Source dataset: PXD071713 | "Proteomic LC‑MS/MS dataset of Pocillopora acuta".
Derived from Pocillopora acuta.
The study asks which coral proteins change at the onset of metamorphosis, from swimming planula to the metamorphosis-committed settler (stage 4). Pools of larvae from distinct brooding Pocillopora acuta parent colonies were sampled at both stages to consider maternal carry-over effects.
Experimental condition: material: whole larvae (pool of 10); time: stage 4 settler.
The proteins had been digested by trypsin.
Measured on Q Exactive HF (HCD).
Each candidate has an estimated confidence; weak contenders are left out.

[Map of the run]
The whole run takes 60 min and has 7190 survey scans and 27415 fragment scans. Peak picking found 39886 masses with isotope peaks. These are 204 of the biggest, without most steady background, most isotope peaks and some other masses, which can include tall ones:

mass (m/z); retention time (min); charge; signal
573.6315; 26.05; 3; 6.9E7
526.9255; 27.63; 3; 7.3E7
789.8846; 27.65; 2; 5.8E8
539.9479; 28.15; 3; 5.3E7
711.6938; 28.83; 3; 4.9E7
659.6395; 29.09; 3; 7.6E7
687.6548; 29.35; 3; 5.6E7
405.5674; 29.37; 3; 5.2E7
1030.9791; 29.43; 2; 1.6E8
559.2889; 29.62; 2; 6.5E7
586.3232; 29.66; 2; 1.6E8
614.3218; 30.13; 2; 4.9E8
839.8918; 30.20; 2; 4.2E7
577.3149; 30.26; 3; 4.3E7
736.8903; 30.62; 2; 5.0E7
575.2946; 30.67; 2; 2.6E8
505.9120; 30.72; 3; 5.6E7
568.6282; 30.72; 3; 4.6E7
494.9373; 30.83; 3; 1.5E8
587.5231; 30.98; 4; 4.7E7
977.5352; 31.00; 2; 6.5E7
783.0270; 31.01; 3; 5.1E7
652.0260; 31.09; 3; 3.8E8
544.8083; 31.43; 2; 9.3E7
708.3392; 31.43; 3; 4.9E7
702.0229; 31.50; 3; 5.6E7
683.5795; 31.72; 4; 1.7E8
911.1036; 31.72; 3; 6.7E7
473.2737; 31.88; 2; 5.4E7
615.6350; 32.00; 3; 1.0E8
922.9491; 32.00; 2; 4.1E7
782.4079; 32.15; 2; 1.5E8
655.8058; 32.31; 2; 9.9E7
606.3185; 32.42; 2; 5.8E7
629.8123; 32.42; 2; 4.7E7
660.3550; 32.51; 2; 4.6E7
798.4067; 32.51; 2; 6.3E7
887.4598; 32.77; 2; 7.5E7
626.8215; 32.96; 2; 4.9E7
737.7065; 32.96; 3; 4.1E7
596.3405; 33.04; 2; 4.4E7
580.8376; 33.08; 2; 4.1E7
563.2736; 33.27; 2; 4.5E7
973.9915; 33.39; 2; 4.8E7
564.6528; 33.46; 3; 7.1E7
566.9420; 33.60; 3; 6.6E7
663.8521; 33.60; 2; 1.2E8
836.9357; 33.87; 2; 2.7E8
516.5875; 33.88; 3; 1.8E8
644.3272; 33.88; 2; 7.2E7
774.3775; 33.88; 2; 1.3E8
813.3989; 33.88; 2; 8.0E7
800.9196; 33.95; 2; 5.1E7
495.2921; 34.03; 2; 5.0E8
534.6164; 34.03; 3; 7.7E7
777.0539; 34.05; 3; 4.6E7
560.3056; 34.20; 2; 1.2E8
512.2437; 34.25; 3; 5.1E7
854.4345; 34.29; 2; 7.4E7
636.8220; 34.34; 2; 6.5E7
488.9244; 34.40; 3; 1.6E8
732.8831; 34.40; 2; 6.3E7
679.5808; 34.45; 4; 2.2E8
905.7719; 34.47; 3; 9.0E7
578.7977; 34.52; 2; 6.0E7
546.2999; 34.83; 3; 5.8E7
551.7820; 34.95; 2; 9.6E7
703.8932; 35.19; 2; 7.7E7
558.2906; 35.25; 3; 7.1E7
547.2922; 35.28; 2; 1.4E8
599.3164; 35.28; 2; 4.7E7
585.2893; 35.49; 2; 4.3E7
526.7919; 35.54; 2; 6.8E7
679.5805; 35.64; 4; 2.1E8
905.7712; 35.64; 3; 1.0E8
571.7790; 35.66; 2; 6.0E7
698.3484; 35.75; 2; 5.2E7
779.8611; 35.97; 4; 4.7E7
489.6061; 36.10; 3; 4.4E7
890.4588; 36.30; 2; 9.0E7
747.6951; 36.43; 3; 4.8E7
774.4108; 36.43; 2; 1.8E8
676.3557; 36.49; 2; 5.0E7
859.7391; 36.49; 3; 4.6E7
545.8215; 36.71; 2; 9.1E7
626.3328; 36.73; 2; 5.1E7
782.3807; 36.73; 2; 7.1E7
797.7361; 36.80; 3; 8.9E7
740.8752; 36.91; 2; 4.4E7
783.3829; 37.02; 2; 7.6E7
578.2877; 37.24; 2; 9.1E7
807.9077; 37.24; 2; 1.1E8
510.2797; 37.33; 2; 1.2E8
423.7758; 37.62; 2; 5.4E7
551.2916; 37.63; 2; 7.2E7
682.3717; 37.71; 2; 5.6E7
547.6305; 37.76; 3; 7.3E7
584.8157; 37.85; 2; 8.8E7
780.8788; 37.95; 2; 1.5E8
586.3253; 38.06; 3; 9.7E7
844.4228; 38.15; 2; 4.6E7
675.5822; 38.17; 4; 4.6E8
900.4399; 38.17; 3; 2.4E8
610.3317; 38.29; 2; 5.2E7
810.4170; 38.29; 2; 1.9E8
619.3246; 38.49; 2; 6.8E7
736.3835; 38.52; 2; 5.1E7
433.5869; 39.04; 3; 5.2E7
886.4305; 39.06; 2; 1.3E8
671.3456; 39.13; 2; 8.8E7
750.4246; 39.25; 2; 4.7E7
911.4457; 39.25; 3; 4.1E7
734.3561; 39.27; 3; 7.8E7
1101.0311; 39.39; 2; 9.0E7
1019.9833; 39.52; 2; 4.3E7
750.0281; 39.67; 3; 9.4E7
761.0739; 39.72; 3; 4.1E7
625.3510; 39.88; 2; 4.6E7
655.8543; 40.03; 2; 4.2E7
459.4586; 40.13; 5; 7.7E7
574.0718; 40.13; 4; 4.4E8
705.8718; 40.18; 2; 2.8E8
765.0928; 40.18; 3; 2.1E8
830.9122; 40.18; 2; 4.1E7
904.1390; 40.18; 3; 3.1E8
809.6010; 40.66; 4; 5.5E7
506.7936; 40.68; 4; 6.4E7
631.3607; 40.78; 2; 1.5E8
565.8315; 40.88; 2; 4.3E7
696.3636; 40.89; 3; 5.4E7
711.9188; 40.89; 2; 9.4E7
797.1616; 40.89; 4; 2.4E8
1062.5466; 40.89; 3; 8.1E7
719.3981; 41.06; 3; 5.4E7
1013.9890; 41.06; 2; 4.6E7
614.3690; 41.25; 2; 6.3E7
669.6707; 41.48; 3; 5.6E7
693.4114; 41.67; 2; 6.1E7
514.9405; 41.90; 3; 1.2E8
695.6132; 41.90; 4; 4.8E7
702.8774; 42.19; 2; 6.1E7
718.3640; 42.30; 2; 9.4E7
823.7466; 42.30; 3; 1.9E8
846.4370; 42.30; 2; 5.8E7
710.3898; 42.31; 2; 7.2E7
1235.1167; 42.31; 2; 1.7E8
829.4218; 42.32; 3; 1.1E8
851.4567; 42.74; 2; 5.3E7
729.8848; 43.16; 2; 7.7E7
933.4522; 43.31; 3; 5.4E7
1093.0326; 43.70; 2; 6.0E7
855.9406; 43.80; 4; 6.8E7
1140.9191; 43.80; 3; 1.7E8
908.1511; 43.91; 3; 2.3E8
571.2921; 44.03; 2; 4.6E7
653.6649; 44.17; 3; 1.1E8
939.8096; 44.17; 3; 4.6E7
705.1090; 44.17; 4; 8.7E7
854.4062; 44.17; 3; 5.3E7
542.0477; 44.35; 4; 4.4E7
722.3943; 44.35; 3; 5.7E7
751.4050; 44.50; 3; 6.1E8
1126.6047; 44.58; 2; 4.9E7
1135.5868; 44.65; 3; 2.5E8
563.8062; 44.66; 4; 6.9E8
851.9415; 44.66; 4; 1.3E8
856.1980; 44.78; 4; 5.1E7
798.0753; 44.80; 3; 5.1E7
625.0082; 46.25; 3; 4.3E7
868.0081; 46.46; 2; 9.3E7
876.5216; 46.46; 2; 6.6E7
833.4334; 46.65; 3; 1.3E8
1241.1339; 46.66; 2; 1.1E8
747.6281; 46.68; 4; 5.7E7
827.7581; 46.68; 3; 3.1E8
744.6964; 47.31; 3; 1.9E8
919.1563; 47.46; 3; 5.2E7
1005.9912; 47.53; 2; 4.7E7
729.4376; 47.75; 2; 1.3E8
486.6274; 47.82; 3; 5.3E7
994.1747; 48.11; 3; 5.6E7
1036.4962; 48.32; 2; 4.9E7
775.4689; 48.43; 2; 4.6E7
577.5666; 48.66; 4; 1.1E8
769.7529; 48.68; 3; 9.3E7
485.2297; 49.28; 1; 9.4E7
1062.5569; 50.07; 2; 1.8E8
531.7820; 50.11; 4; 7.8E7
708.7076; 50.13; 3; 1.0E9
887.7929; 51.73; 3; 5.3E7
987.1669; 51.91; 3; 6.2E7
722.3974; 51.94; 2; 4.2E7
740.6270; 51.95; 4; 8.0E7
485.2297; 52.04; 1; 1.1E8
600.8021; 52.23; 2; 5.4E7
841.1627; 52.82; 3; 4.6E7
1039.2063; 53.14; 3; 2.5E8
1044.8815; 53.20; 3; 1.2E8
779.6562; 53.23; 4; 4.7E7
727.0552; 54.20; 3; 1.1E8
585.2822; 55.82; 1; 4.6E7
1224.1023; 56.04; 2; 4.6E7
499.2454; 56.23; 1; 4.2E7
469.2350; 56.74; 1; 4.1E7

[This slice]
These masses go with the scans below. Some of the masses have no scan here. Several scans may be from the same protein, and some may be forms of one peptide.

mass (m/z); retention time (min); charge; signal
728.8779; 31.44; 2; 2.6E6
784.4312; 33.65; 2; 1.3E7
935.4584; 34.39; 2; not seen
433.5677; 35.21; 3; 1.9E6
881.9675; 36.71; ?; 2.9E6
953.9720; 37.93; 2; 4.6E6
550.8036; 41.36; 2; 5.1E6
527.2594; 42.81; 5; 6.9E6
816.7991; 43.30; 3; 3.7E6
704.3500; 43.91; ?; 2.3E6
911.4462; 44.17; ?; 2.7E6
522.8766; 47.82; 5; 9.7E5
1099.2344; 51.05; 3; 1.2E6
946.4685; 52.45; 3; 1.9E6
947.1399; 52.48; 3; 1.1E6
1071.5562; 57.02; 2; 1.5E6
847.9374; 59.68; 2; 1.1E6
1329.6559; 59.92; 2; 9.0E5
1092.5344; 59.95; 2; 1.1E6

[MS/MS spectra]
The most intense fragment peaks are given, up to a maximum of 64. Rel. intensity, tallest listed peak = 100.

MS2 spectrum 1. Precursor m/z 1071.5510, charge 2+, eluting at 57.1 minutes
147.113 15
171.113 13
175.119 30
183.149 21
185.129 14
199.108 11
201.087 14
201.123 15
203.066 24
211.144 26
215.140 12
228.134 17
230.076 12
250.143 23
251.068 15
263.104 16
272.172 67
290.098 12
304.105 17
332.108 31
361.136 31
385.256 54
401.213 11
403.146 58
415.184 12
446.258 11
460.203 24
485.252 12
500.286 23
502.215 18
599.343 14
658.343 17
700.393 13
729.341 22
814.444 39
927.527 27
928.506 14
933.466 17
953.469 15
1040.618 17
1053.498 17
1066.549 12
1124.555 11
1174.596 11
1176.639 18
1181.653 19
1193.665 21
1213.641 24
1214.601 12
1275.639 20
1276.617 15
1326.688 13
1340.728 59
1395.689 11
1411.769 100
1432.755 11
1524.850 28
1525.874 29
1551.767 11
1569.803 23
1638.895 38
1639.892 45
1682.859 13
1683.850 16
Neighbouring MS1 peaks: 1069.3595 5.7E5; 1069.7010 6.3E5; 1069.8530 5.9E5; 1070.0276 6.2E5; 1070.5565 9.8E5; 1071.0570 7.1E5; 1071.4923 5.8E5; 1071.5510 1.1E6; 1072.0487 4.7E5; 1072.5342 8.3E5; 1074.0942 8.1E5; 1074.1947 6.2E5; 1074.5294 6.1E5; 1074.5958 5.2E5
Assigned peaks:
147.113  y1
290.098  b3
361.136  b4
446.258  y4
460.203  b5
953.469  y8
1066.549  y9
1213.641  y10
1326.688  y11
1551.767  y14-H2O
1569.803  y14
1682.859  y15
1683.850  y15 isotope
Candidate sequences:
1. SSDAVIGDALFLC[+57.0215]SFLIADK, 0.90
Source protein: UDP-glycosyltransferases domain-containing protein (PMEA_00010475, A0AAU9VQ92, Pocillopora meandrina)

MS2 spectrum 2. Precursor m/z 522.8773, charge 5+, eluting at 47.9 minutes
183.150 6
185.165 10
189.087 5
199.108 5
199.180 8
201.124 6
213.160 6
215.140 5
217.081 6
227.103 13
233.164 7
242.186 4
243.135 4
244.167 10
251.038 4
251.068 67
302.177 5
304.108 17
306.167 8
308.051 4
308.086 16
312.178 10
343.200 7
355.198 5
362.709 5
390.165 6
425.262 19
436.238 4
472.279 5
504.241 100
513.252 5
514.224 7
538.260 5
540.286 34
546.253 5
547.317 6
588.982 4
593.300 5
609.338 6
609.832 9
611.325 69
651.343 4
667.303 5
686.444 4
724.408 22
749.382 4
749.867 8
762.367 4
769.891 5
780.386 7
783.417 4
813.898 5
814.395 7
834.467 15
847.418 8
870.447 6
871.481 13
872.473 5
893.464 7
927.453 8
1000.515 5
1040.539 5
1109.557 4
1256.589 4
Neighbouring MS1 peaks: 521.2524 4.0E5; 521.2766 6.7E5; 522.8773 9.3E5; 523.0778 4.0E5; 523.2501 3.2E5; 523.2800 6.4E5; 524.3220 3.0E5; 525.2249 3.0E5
Assigned peaks:
242.186  b2
306.167  y5++
312.178  y2
355.198  internal KPE
362.709  y6++
390.165  internal PEY
425.262  y3
436.238  y7++
540.286  y4
611.325  y5
724.408  y6
749.382  b13++
847.418  b7
870.447  b15++
871.481  y7
1000.515  y8
Candidate sequences:
1. IKPEYSEILSHEALEFLADLHR, 0.90
Source protein: malate synthase (pdam_00022585, A0A3M6TJZ4, Pocillopora damicornis)

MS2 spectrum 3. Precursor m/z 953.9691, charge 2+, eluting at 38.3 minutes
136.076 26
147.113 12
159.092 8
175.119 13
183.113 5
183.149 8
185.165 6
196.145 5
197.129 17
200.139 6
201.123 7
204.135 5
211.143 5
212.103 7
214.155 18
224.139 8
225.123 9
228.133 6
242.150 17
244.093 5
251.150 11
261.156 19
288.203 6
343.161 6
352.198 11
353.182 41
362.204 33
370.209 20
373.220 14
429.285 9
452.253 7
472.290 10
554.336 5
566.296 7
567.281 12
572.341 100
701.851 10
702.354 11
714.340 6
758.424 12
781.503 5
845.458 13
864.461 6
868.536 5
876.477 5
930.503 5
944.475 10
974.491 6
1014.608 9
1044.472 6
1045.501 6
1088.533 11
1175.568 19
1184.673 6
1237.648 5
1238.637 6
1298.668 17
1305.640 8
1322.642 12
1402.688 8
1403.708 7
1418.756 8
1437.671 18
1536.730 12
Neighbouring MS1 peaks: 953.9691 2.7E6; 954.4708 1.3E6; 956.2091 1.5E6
Assigned peaks: none made
Candidate sequences: unassigned
Some peaks fit a peptide that may have been co-isolated: QLQVDFSNESWPITGGK, 2+, precursor 953.47. Ions: y1 147.113, y2 204.135, b2 242.150, y3 261.156, y4 362.204, b3 370.209, y6 572.341, y7 758.424, y9 974.491, y10 1088.533, y11 1175.568, y12 1322.642, y13 1437.671, y14 1536.730

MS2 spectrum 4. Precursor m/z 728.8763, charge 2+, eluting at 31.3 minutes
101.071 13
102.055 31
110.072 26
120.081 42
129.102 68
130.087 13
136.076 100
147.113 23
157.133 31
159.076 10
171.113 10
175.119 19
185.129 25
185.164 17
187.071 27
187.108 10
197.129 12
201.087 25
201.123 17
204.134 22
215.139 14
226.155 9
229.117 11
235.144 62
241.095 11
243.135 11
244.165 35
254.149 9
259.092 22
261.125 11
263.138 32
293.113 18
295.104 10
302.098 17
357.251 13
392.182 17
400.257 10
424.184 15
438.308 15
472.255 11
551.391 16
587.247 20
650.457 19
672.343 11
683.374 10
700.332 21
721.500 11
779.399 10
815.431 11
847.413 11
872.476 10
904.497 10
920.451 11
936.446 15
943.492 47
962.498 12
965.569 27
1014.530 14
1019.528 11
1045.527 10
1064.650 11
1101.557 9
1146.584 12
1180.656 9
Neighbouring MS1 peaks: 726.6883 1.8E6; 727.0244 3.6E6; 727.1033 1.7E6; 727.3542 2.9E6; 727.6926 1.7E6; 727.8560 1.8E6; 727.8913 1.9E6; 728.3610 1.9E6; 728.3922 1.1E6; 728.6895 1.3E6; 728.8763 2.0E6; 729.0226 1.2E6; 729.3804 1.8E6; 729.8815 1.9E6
Assigned peaks:
129.102  y1-H2O
130.087  y1-NH3
136.076  imm. Y
147.113  y1
157.133  a2
185.129  b2
226.155  y2-H2O
244.165  y2
357.251  y3
424.184  internal PYY
472.255  y7++
587.247  internal PYYY
672.343  y12++
683.374  y5
700.332  internal PYYYL
943.492  y7
1014.530  y8
1101.557  y9
Candidate sequences:
1. LANGSAPYYYLPK, 0.99
Source protein: malate synthase (pdam_00022585, A0A3M6TJZ4, Pocillopora damicornis)

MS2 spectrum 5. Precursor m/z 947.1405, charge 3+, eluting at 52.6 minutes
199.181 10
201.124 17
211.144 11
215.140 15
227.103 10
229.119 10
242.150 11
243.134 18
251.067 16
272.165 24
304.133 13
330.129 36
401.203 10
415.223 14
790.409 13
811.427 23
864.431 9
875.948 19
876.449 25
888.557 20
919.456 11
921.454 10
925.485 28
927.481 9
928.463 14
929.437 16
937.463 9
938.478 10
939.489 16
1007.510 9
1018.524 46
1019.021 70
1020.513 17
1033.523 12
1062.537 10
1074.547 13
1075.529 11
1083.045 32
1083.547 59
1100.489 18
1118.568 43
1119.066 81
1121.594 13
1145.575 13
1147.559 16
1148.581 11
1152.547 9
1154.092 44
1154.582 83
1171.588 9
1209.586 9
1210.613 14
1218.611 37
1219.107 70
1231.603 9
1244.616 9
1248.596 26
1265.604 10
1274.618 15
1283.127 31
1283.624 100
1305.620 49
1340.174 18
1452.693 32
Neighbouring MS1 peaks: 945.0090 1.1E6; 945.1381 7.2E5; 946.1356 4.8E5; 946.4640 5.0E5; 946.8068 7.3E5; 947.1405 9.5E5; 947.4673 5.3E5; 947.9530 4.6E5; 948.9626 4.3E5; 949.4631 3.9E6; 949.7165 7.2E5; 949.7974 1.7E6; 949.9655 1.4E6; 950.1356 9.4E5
Assigned peaks:
272.165  b3
330.129  internal EEA
401.203  b4
811.427  y14++
875.948  y15++
876.449  y15++ isotope
888.557  y7
925.485  y16++
1018.524  y17++
1019.021  y17++ isotope
1074.547  y18-NH3++
1083.045  y18++
1083.547  y18++ isotope
1118.568  y19++
1119.066  y19++ isotope
1145.575  y20-NH3++
1154.092  y20++
1209.586  y21-H2O++
1218.611  y21++
1219.107  y21++ isotope
1274.618  b23-NH3++
1283.127  b23++
1283.624  b23++ isotope
Candidate sequences:
1. SAIEEAAEWVEYAQAQGDLSFLRPR isolated at M+3, 0.90
Source protein: UDP-glycosyltransferases domain-containing protein (PMEA_00010475, A0AAU9VQ92, Pocillopora meandrina)

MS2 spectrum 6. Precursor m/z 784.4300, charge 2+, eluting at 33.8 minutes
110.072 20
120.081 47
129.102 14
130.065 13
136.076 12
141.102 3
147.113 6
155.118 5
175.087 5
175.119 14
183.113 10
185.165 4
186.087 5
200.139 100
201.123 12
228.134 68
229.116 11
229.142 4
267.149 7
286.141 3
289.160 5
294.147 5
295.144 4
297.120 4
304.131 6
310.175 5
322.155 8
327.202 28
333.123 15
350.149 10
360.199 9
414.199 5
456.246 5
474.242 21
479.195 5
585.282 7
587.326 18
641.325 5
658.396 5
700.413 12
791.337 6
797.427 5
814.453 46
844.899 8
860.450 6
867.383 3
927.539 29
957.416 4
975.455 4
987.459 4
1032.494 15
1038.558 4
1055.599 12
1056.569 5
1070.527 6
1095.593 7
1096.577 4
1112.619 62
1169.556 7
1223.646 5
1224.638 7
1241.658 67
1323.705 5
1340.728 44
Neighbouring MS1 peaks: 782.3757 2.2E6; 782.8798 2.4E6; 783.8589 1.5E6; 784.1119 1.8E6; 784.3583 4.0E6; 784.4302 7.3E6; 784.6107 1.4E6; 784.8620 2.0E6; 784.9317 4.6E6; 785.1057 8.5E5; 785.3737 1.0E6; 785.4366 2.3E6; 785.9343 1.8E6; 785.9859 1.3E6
Assigned peaks:
175.119  y1
186.087  internal GQ
200.139  a2
201.123  internal VE-CO
228.134  b2
229.116  internal VE
286.141  internal VEG
289.160  y2
310.175  b3-NH3
327.202  b3
360.199  y3
414.199  internal VEGQ
456.246  b4
474.242  y4
587.326  y5
641.325  b6
700.413  y6
797.427  y7-NH3
814.453  y7
927.539  y8
1055.599  y9
1095.593  y10-NH3
1112.619  y10
1223.646  y11-H2O
1224.638  y11-NH3
1241.658  y11
1323.705  y12-NH3
1340.728  y12
Candidate sequences:
1. NIVEGQINLLNANR, 0.99
Source protein: malate synthase (pdam_00022585, A0A3M6TJZ4, Pocillopora damicornis)

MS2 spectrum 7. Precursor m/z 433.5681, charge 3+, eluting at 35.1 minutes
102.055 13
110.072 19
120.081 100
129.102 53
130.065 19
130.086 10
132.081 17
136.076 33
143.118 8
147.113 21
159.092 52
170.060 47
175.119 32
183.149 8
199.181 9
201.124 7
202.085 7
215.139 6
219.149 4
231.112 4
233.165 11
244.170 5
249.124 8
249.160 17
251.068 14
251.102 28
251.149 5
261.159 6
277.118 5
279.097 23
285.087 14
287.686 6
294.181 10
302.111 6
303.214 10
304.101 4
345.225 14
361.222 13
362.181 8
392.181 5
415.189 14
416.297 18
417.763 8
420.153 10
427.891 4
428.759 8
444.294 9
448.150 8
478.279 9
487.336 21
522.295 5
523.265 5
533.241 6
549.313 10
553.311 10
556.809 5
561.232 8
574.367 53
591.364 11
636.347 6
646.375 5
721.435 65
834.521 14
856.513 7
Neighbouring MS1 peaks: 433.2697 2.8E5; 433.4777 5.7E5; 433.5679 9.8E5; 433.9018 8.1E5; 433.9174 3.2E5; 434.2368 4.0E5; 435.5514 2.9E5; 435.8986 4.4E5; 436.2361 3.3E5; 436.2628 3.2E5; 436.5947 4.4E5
Assigned peaks:
120.081  imm. F
136.076  imm. Y
159.092  imm. W
175.119  y1
233.165  internal IF-CO
244.170  y4++
251.102  internal DY-CO
261.159  internal IF
279.097  internal DY
287.686  y5++
302.111  b2
303.214  y2
361.222  y6++
392.181  internal DYI
416.297  y3
417.763  y7++
427.891  precursor-NH3+++
487.336  y4
556.809  y9++
574.367  y5
721.435  y6
834.521  y7
Candidate sequences:
1. WDYIFSAIKR, 0.99
Source protein: malate synthase (pdam_00022585, A0A3M6TJZ4, Pocillopora damicornis)

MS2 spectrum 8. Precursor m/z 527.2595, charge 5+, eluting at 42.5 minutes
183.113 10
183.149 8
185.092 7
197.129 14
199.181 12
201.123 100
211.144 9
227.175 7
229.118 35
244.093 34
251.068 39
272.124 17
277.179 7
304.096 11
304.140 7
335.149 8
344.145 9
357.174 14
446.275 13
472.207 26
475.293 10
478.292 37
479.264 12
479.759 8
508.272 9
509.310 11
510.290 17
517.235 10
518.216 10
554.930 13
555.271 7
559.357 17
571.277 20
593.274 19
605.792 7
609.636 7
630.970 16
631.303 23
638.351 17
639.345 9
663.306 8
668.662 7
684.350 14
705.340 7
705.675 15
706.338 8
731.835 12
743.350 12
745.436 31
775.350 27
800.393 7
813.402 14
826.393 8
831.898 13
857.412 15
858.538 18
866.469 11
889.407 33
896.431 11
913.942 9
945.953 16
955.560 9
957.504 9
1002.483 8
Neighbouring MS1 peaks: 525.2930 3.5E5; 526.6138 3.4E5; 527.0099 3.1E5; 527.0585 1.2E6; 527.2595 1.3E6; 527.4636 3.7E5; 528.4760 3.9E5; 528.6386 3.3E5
Assigned peaks: none made
Candidate sequences: unidentified

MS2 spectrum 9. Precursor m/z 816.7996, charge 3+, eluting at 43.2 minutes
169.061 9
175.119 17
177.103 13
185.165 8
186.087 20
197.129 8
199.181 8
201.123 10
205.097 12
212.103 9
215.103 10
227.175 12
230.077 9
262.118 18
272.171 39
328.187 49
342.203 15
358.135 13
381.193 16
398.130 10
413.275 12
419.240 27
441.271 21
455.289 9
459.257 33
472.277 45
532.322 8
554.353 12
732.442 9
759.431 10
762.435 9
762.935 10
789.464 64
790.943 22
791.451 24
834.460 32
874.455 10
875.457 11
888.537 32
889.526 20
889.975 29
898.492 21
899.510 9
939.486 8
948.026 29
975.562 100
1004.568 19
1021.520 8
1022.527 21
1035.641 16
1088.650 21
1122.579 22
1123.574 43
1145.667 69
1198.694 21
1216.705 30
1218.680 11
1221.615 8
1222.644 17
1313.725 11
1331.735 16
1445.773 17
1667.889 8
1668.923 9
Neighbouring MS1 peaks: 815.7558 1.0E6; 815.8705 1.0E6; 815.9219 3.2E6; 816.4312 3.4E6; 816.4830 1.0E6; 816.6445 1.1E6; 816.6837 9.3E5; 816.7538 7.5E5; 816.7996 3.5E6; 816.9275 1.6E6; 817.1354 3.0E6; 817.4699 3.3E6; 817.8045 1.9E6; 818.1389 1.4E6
Assigned peaks:
215.103  b2
328.187  b3
342.203  internal DLI
413.275  a4
441.271  b4
455.289  internal DLIL
459.257  y4
554.353  b5
762.435  y13++
762.935  y13++ isotope
790.943  y14++
791.451  y14++ isotope
834.460  y15++
889.975  y16-NH3++
898.492  y16++
948.026  y17++
1004.568  y18++
1035.641  y9
1198.694  y10
1313.725  y11
Candidate sequences:
1. VDLILVQSGPLDYPRPLLPNTK, 0.99
Source protein: UDP-glycosyltransferases domain-containing protein (PMEA_00010475, A0AAU9VQ92, Pocillopora meandrina)

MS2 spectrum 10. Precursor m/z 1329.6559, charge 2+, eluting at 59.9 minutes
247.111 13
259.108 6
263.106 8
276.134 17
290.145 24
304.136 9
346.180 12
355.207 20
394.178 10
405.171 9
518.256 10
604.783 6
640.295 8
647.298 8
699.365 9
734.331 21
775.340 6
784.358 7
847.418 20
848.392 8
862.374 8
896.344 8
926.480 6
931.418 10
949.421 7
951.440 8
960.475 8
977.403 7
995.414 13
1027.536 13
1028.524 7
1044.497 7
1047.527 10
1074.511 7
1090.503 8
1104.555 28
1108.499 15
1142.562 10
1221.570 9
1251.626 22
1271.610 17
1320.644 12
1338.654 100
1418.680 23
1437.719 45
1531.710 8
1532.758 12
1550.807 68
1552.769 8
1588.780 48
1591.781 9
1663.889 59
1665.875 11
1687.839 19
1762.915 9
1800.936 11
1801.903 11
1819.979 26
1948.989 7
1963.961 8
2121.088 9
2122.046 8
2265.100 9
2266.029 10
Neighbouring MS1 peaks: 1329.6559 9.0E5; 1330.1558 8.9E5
Assigned peaks:
290.145  y2
405.171  y3
518.256  y4
647.298  y5
734.331  y6
847.418  y7
1047.527  y9
1104.555  y10
1251.626  y11
1320.644  y12-H2O
1338.654  y12
1437.719  y13
1550.807  y14
1552.769  b15
1591.781  b16-H2O
1663.889  y15
1819.979  y17
Candidate sequences:
1. FVMGSGEEGVILVSFGSILSEIDDR isolated at M+2, 0.99
Source protein: UDP-glycosyltransferases domain-containing protein (PMEA_00010475, A0AAU9VQ92, Pocillopora meandrina)

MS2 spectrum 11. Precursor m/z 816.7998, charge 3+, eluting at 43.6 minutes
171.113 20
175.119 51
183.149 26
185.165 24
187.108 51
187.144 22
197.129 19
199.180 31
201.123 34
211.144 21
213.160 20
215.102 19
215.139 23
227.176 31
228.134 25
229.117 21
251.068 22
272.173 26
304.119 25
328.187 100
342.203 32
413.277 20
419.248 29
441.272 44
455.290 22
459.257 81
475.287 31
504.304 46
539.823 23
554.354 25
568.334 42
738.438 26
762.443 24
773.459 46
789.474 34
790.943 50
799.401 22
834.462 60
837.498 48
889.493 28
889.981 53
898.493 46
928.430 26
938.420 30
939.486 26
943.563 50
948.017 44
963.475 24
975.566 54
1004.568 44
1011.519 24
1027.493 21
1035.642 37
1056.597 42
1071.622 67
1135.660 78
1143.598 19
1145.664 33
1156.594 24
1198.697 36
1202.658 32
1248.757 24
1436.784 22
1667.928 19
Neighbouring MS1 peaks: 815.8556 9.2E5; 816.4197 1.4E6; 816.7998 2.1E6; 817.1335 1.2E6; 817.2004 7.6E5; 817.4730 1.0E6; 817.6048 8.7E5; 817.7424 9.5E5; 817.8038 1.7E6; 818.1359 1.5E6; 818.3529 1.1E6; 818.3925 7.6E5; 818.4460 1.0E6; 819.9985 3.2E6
Same precursor as scan 9 and at about the same time. Recurring here: scan 9's y9, y10, y13++, y14++, y15++, y16++, y17++ and y18++.
Assigned peaks:
187.108  a2
215.102  b2
328.187  b3
342.203  internal DLI
413.277  a4
441.272  b4
455.290  internal DLIL
459.257  y4
554.354  b5
762.443  y13++
790.943  y14++
834.462  y15++
889.493  y16-H2O++
889.981  y16-NH3++
898.493  y16++
948.017  y17++
1004.568  y18++
1035.642  y9
1135.660  b11
1198.697  y10
1667.928  y15
Candidate sequences:
1. VDLILVQSGPLDYPRPLLPNTK, 0.99
Source protein: UDP-glycosyltransferases domain-containing protein (PMEA_00010475, A0AAU9VQ92, Pocillopora meandrina)

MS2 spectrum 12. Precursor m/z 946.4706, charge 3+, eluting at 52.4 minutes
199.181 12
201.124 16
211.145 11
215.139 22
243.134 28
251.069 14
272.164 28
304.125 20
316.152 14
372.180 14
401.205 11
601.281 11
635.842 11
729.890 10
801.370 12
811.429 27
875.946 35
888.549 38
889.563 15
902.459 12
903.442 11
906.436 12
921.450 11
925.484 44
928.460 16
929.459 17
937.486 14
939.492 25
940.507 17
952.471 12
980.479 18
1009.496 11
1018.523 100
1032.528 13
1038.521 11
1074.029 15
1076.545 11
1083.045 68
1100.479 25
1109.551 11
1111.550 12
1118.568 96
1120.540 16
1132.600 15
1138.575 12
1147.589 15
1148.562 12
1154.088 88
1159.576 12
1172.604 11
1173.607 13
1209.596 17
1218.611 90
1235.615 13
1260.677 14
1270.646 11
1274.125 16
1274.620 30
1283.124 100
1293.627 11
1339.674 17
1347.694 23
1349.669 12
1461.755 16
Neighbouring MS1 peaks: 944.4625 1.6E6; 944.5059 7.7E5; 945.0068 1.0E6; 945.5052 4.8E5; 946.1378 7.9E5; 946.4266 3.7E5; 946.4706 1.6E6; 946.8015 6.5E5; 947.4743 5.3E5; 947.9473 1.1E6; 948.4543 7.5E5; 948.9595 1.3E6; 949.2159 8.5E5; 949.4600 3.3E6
Assigned peaks:
201.124  internal LS
215.139  internal IE-CO
243.134  internal IE
272.164  b3
316.152  internal DLS
372.180  internal IEE
401.205  b4
601.281  b6
729.890  y13++
801.370  b8
811.429  y14++
875.946  y15++
888.549  y7
925.484  y16++
1018.523  y17++
1074.029  y18-H2O++
1083.045  y18++
1109.551  y19-H2O++
1118.568  y19++
1154.088  y20++
1209.596  y21-H2O++
1218.611  y21++
1274.125  b23-H2O++
1274.620  b23-NH3++
1283.124  b23++
1339.674  y23++
Candidate sequences:
1. SAIEEAAEWVEYAQAQGDLSFLRPR isolated at M+1, 0.99
Source protein: UDP-glycosyltransferases domain-containing protein (PMEA_00010475, A0AAU9VQ92, Pocillopora meandrina)

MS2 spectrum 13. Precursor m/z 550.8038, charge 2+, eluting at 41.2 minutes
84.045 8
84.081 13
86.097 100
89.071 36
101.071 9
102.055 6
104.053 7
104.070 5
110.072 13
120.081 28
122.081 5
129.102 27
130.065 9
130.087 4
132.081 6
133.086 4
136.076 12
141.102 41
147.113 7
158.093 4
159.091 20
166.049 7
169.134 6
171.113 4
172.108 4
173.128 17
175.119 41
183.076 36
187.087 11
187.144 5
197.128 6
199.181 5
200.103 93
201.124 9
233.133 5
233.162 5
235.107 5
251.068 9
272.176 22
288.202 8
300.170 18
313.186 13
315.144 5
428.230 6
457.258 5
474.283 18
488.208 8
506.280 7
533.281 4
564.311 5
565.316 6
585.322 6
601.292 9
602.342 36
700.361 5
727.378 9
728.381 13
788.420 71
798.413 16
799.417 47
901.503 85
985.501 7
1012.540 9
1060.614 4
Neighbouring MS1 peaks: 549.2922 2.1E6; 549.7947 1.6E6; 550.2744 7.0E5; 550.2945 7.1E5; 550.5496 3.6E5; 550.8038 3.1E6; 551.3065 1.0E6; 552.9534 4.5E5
Assigned peaks:
84.045  imm. Q-NH3
86.097  imm. L/I
101.071  imm. Q
158.093  y1-NH3
159.091  imm. W
172.108  a2
175.119  y1
183.076  b2-NH3
200.103  b2
272.176  internal LW-CO
288.202  y2
300.170  internal LW
313.186  b3
315.144  internal WQ
428.230  internal QLW
457.258  y3-NH3
474.283  y3
602.342  y4
788.420  y5
901.503  y6
1012.540  y7-NH3
Candidate sequences:
1. AQLWQWLR, 0.99
Source protein: malate synthase (pdam_00022585, A0A3M6TJZ4, Pocillopora damicornis)

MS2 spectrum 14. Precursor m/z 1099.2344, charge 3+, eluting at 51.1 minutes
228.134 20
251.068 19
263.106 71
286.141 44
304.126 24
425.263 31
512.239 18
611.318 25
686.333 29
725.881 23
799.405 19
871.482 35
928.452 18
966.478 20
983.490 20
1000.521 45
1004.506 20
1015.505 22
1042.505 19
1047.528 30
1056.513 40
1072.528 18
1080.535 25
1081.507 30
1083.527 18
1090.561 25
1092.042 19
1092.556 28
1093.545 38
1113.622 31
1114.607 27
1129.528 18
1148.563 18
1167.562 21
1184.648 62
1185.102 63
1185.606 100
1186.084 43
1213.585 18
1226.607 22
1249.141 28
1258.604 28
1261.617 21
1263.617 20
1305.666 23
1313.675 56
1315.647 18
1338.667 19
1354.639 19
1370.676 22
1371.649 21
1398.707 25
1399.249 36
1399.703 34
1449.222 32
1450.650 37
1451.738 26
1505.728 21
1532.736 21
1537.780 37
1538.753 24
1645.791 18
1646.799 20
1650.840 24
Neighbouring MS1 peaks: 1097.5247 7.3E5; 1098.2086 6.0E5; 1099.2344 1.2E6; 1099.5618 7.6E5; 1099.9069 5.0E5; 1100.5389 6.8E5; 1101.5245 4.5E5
Compared with scan 2, the neutral mass is about 685.33 Da heavier. The peaks in common include scan 2's y3, y5, y7 and y8. Moved by the same mass, divided by the ion's charge: scan 2's b7 to 1532.736 (b14 here), b13++ to 1092.042 (b20++ here).
Assigned peaks:
286.141  b3
425.263  y3
611.318  y5
686.333  b7
725.881  y12++
799.405  b8
871.482  y7
983.490  y8-NH3
1000.521  y8
1047.528  b19-H2O++
1056.513  b19++
1083.527  b20-NH3++
1092.042  b20++
1093.545  precursor-NH3+++
1113.622  y9
1184.648  y10
1185.102  y20++
1185.606  y20++ isotope
1249.141  y21++
1305.666  y22++
1313.675  y11
1398.707  y24++
1449.222  y25++
1532.736  b14
1537.780  y13
1650.840  y14
Candidate sequences:
1. GVEITGEIKPEYSEILSHEALEFLADLHR, 0.99
Source protein: malate synthase (pdam_00022585, A0A3M6TJZ4, Pocillopora damicornis)

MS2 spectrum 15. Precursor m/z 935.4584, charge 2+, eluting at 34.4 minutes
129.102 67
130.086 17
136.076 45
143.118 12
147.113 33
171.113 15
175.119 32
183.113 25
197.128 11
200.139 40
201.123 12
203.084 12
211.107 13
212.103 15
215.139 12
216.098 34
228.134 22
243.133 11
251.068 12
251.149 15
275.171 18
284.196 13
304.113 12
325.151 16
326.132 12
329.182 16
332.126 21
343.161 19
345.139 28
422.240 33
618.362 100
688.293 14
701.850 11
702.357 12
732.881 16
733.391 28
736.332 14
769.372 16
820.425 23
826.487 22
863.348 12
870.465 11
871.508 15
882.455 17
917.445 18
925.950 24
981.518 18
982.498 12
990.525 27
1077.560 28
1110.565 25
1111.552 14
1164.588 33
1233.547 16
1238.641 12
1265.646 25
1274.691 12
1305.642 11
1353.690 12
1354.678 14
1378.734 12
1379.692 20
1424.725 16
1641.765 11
Assigned peaks: none made
Candidate sequences: none found

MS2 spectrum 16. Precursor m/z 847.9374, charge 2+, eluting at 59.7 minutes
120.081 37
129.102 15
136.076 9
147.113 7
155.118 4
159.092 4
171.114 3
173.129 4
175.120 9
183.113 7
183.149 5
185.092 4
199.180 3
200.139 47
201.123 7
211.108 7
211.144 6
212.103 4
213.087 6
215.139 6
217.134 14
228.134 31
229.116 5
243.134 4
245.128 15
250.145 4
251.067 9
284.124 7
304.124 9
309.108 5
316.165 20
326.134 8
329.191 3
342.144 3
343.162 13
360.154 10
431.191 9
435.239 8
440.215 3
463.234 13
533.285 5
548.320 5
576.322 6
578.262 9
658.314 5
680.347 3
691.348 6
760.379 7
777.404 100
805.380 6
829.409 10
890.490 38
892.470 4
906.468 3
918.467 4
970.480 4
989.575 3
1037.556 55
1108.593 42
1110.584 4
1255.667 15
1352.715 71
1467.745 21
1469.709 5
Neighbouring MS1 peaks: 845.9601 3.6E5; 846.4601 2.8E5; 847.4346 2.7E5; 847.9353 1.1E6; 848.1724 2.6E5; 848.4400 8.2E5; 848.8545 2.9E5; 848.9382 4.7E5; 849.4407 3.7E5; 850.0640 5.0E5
Assigned peaks:
120.081  imm. F
175.120  y1
183.149  internal LP-CO
185.092  internal DP-CO
200.139  a2
211.108  b2-NH3
211.144  internal LP
213.087  internal DP
217.134  internal PF-CO
228.134  b2
245.128  internal PF
316.165  internal PFA
326.134  b3-NH3
329.191  y3
343.162  b3
360.154  internal DPF
431.191  internal DPFA
440.215  b4
463.234  internal PFAF
533.285  y5
576.322  internal PFAFL
658.314  b6
680.347  y6
760.379  y7-NH3
777.404  y7
805.380  b7
890.490  y8
918.467  b8
1037.556  y9
1108.593  y10
1255.667  y11
1352.715  y12
1467.745  y13
Candidate sequences:
1. NIDPFAFLPFGFGPR, 0.99
Source protein: DAGKc domain-containing protein (pdam_00004959, A0A3M6UVJ5, Pocillopora damicornis)

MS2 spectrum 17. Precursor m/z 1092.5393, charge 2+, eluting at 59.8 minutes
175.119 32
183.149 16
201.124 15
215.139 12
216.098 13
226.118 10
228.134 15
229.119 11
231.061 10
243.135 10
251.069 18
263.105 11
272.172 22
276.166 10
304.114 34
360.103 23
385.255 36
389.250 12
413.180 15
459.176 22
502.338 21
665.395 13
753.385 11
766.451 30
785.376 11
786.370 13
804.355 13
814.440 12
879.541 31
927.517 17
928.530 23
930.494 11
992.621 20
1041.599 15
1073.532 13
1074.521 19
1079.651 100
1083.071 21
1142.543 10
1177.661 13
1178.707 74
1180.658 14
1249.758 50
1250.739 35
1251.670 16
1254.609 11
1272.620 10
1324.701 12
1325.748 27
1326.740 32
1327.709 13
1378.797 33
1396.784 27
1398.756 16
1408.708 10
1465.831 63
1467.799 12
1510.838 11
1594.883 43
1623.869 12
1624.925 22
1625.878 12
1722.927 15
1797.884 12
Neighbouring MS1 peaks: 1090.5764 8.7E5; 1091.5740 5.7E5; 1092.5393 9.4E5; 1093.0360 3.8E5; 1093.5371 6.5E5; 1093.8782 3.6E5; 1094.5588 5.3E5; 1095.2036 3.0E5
Assigned peaks:
175.119  y1
201.124  internal SL
215.139  internal LT
216.098  internal SQ
231.061  internal DD
276.166  y2
389.250  y3
502.338  y4
665.395  y5
766.451  y6
879.541  y7
992.621  y8
1079.651  y9
1178.707  y10
1249.758  y11
1378.797  y12
1465.831  y13
1594.883  y14
1722.927  y15
Candidate sequences:
1. GSDDSQESEAVSLLTYLLTR, 0.99
Source protein: DAGKc domain-containing protein (pdam_00004959, A0A3M6UVJ5, Pocillopora damicornis)

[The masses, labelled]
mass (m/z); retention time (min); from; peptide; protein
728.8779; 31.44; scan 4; LANGSAPYYYLPK; malate synthase (A0A3M6TJZ4)
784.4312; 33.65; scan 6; NIVEGQINLLNANR; malate synthase (A0A3M6TJZ4)
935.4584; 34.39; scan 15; no label; -
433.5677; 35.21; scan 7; WDYIFSAIKR; malate synthase (A0A3M6TJZ4)
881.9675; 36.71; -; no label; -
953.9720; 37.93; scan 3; no label; -
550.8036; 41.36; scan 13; AQLWQWLR; malate synthase (A0A3M6TJZ4)
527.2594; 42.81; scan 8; no label; -
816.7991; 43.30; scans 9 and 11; VDLILVQSGPLDYPRPLLPNTK; UDP-glycosyltransferases domain-containing protein (A0AAU9VQ92)
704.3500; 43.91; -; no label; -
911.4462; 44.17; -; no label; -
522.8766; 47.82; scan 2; IKPEYSEILSHEALEFLADLHR; malate synthase (A0A3M6TJZ4)
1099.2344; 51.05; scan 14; GVEITGEIKPEYSEILSHEALEFLADLHR; malate synthase (A0A3M6TJZ4)
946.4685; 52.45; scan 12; SAIEEAAEWVEYAQAQGDLSFLRPR isolated at M+1; UDP-glycosyltransferases domain-containing protein (A0AAU9VQ92)
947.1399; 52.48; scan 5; SAIEEAAEWVEYAQAQGDLSFLRPR isolated at M+3; UDP-glycosyltransferases domain-containing protein (A0AAU9VQ92)
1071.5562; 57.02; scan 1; SSDAVIGDALFLC[+57.0215]SFLIADK; UDP-glycosyltransferases domain-containing protein (A0AAU9VQ92)
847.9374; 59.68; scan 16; NIDPFAFLPFGFGPR; DAGKc domain-containing protein (A0A3M6UVJ5)
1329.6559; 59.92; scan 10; FVMGSGEEGVILVSFGSILSEIDDR isolated at M+2; UDP-glycosyltransferases domain-containing protein (A0AAU9VQ92)
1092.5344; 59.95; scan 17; GSDDSQESEAVSLLTYLLTR; DAGKc domain-containing protein (A0A3M6UVJ5)

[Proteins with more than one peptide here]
- Scans 1, 5, 9, 10, 11 and 12: 4 peptides of UDP-glycosyltransferases domain-containing protein (PMEA_00010475, A0AAU9VQ92, Pocillopora meandrina). These scans cover residues 520-539, 628-649, 669-693 and 830-854 of its 905 residues.
- Scans 2, 4, 6, 7, 13 and 14: 6 peptides of malate synthase (pdam_00022585, A0A3M6TJZ4, Pocillopora damicornis). These scans cover residues 6-34, 121-134, 196-208, 270-279 and 451-458 of its 528 residues.
- Scans 16 and 17: 2 peptides of DAGKc domain-containing protein (pdam_00004959, A0A3M6UVJ5, Pocillopora damicornis). These scans cover residues 789-808 and 953-967 of its 1005 residues.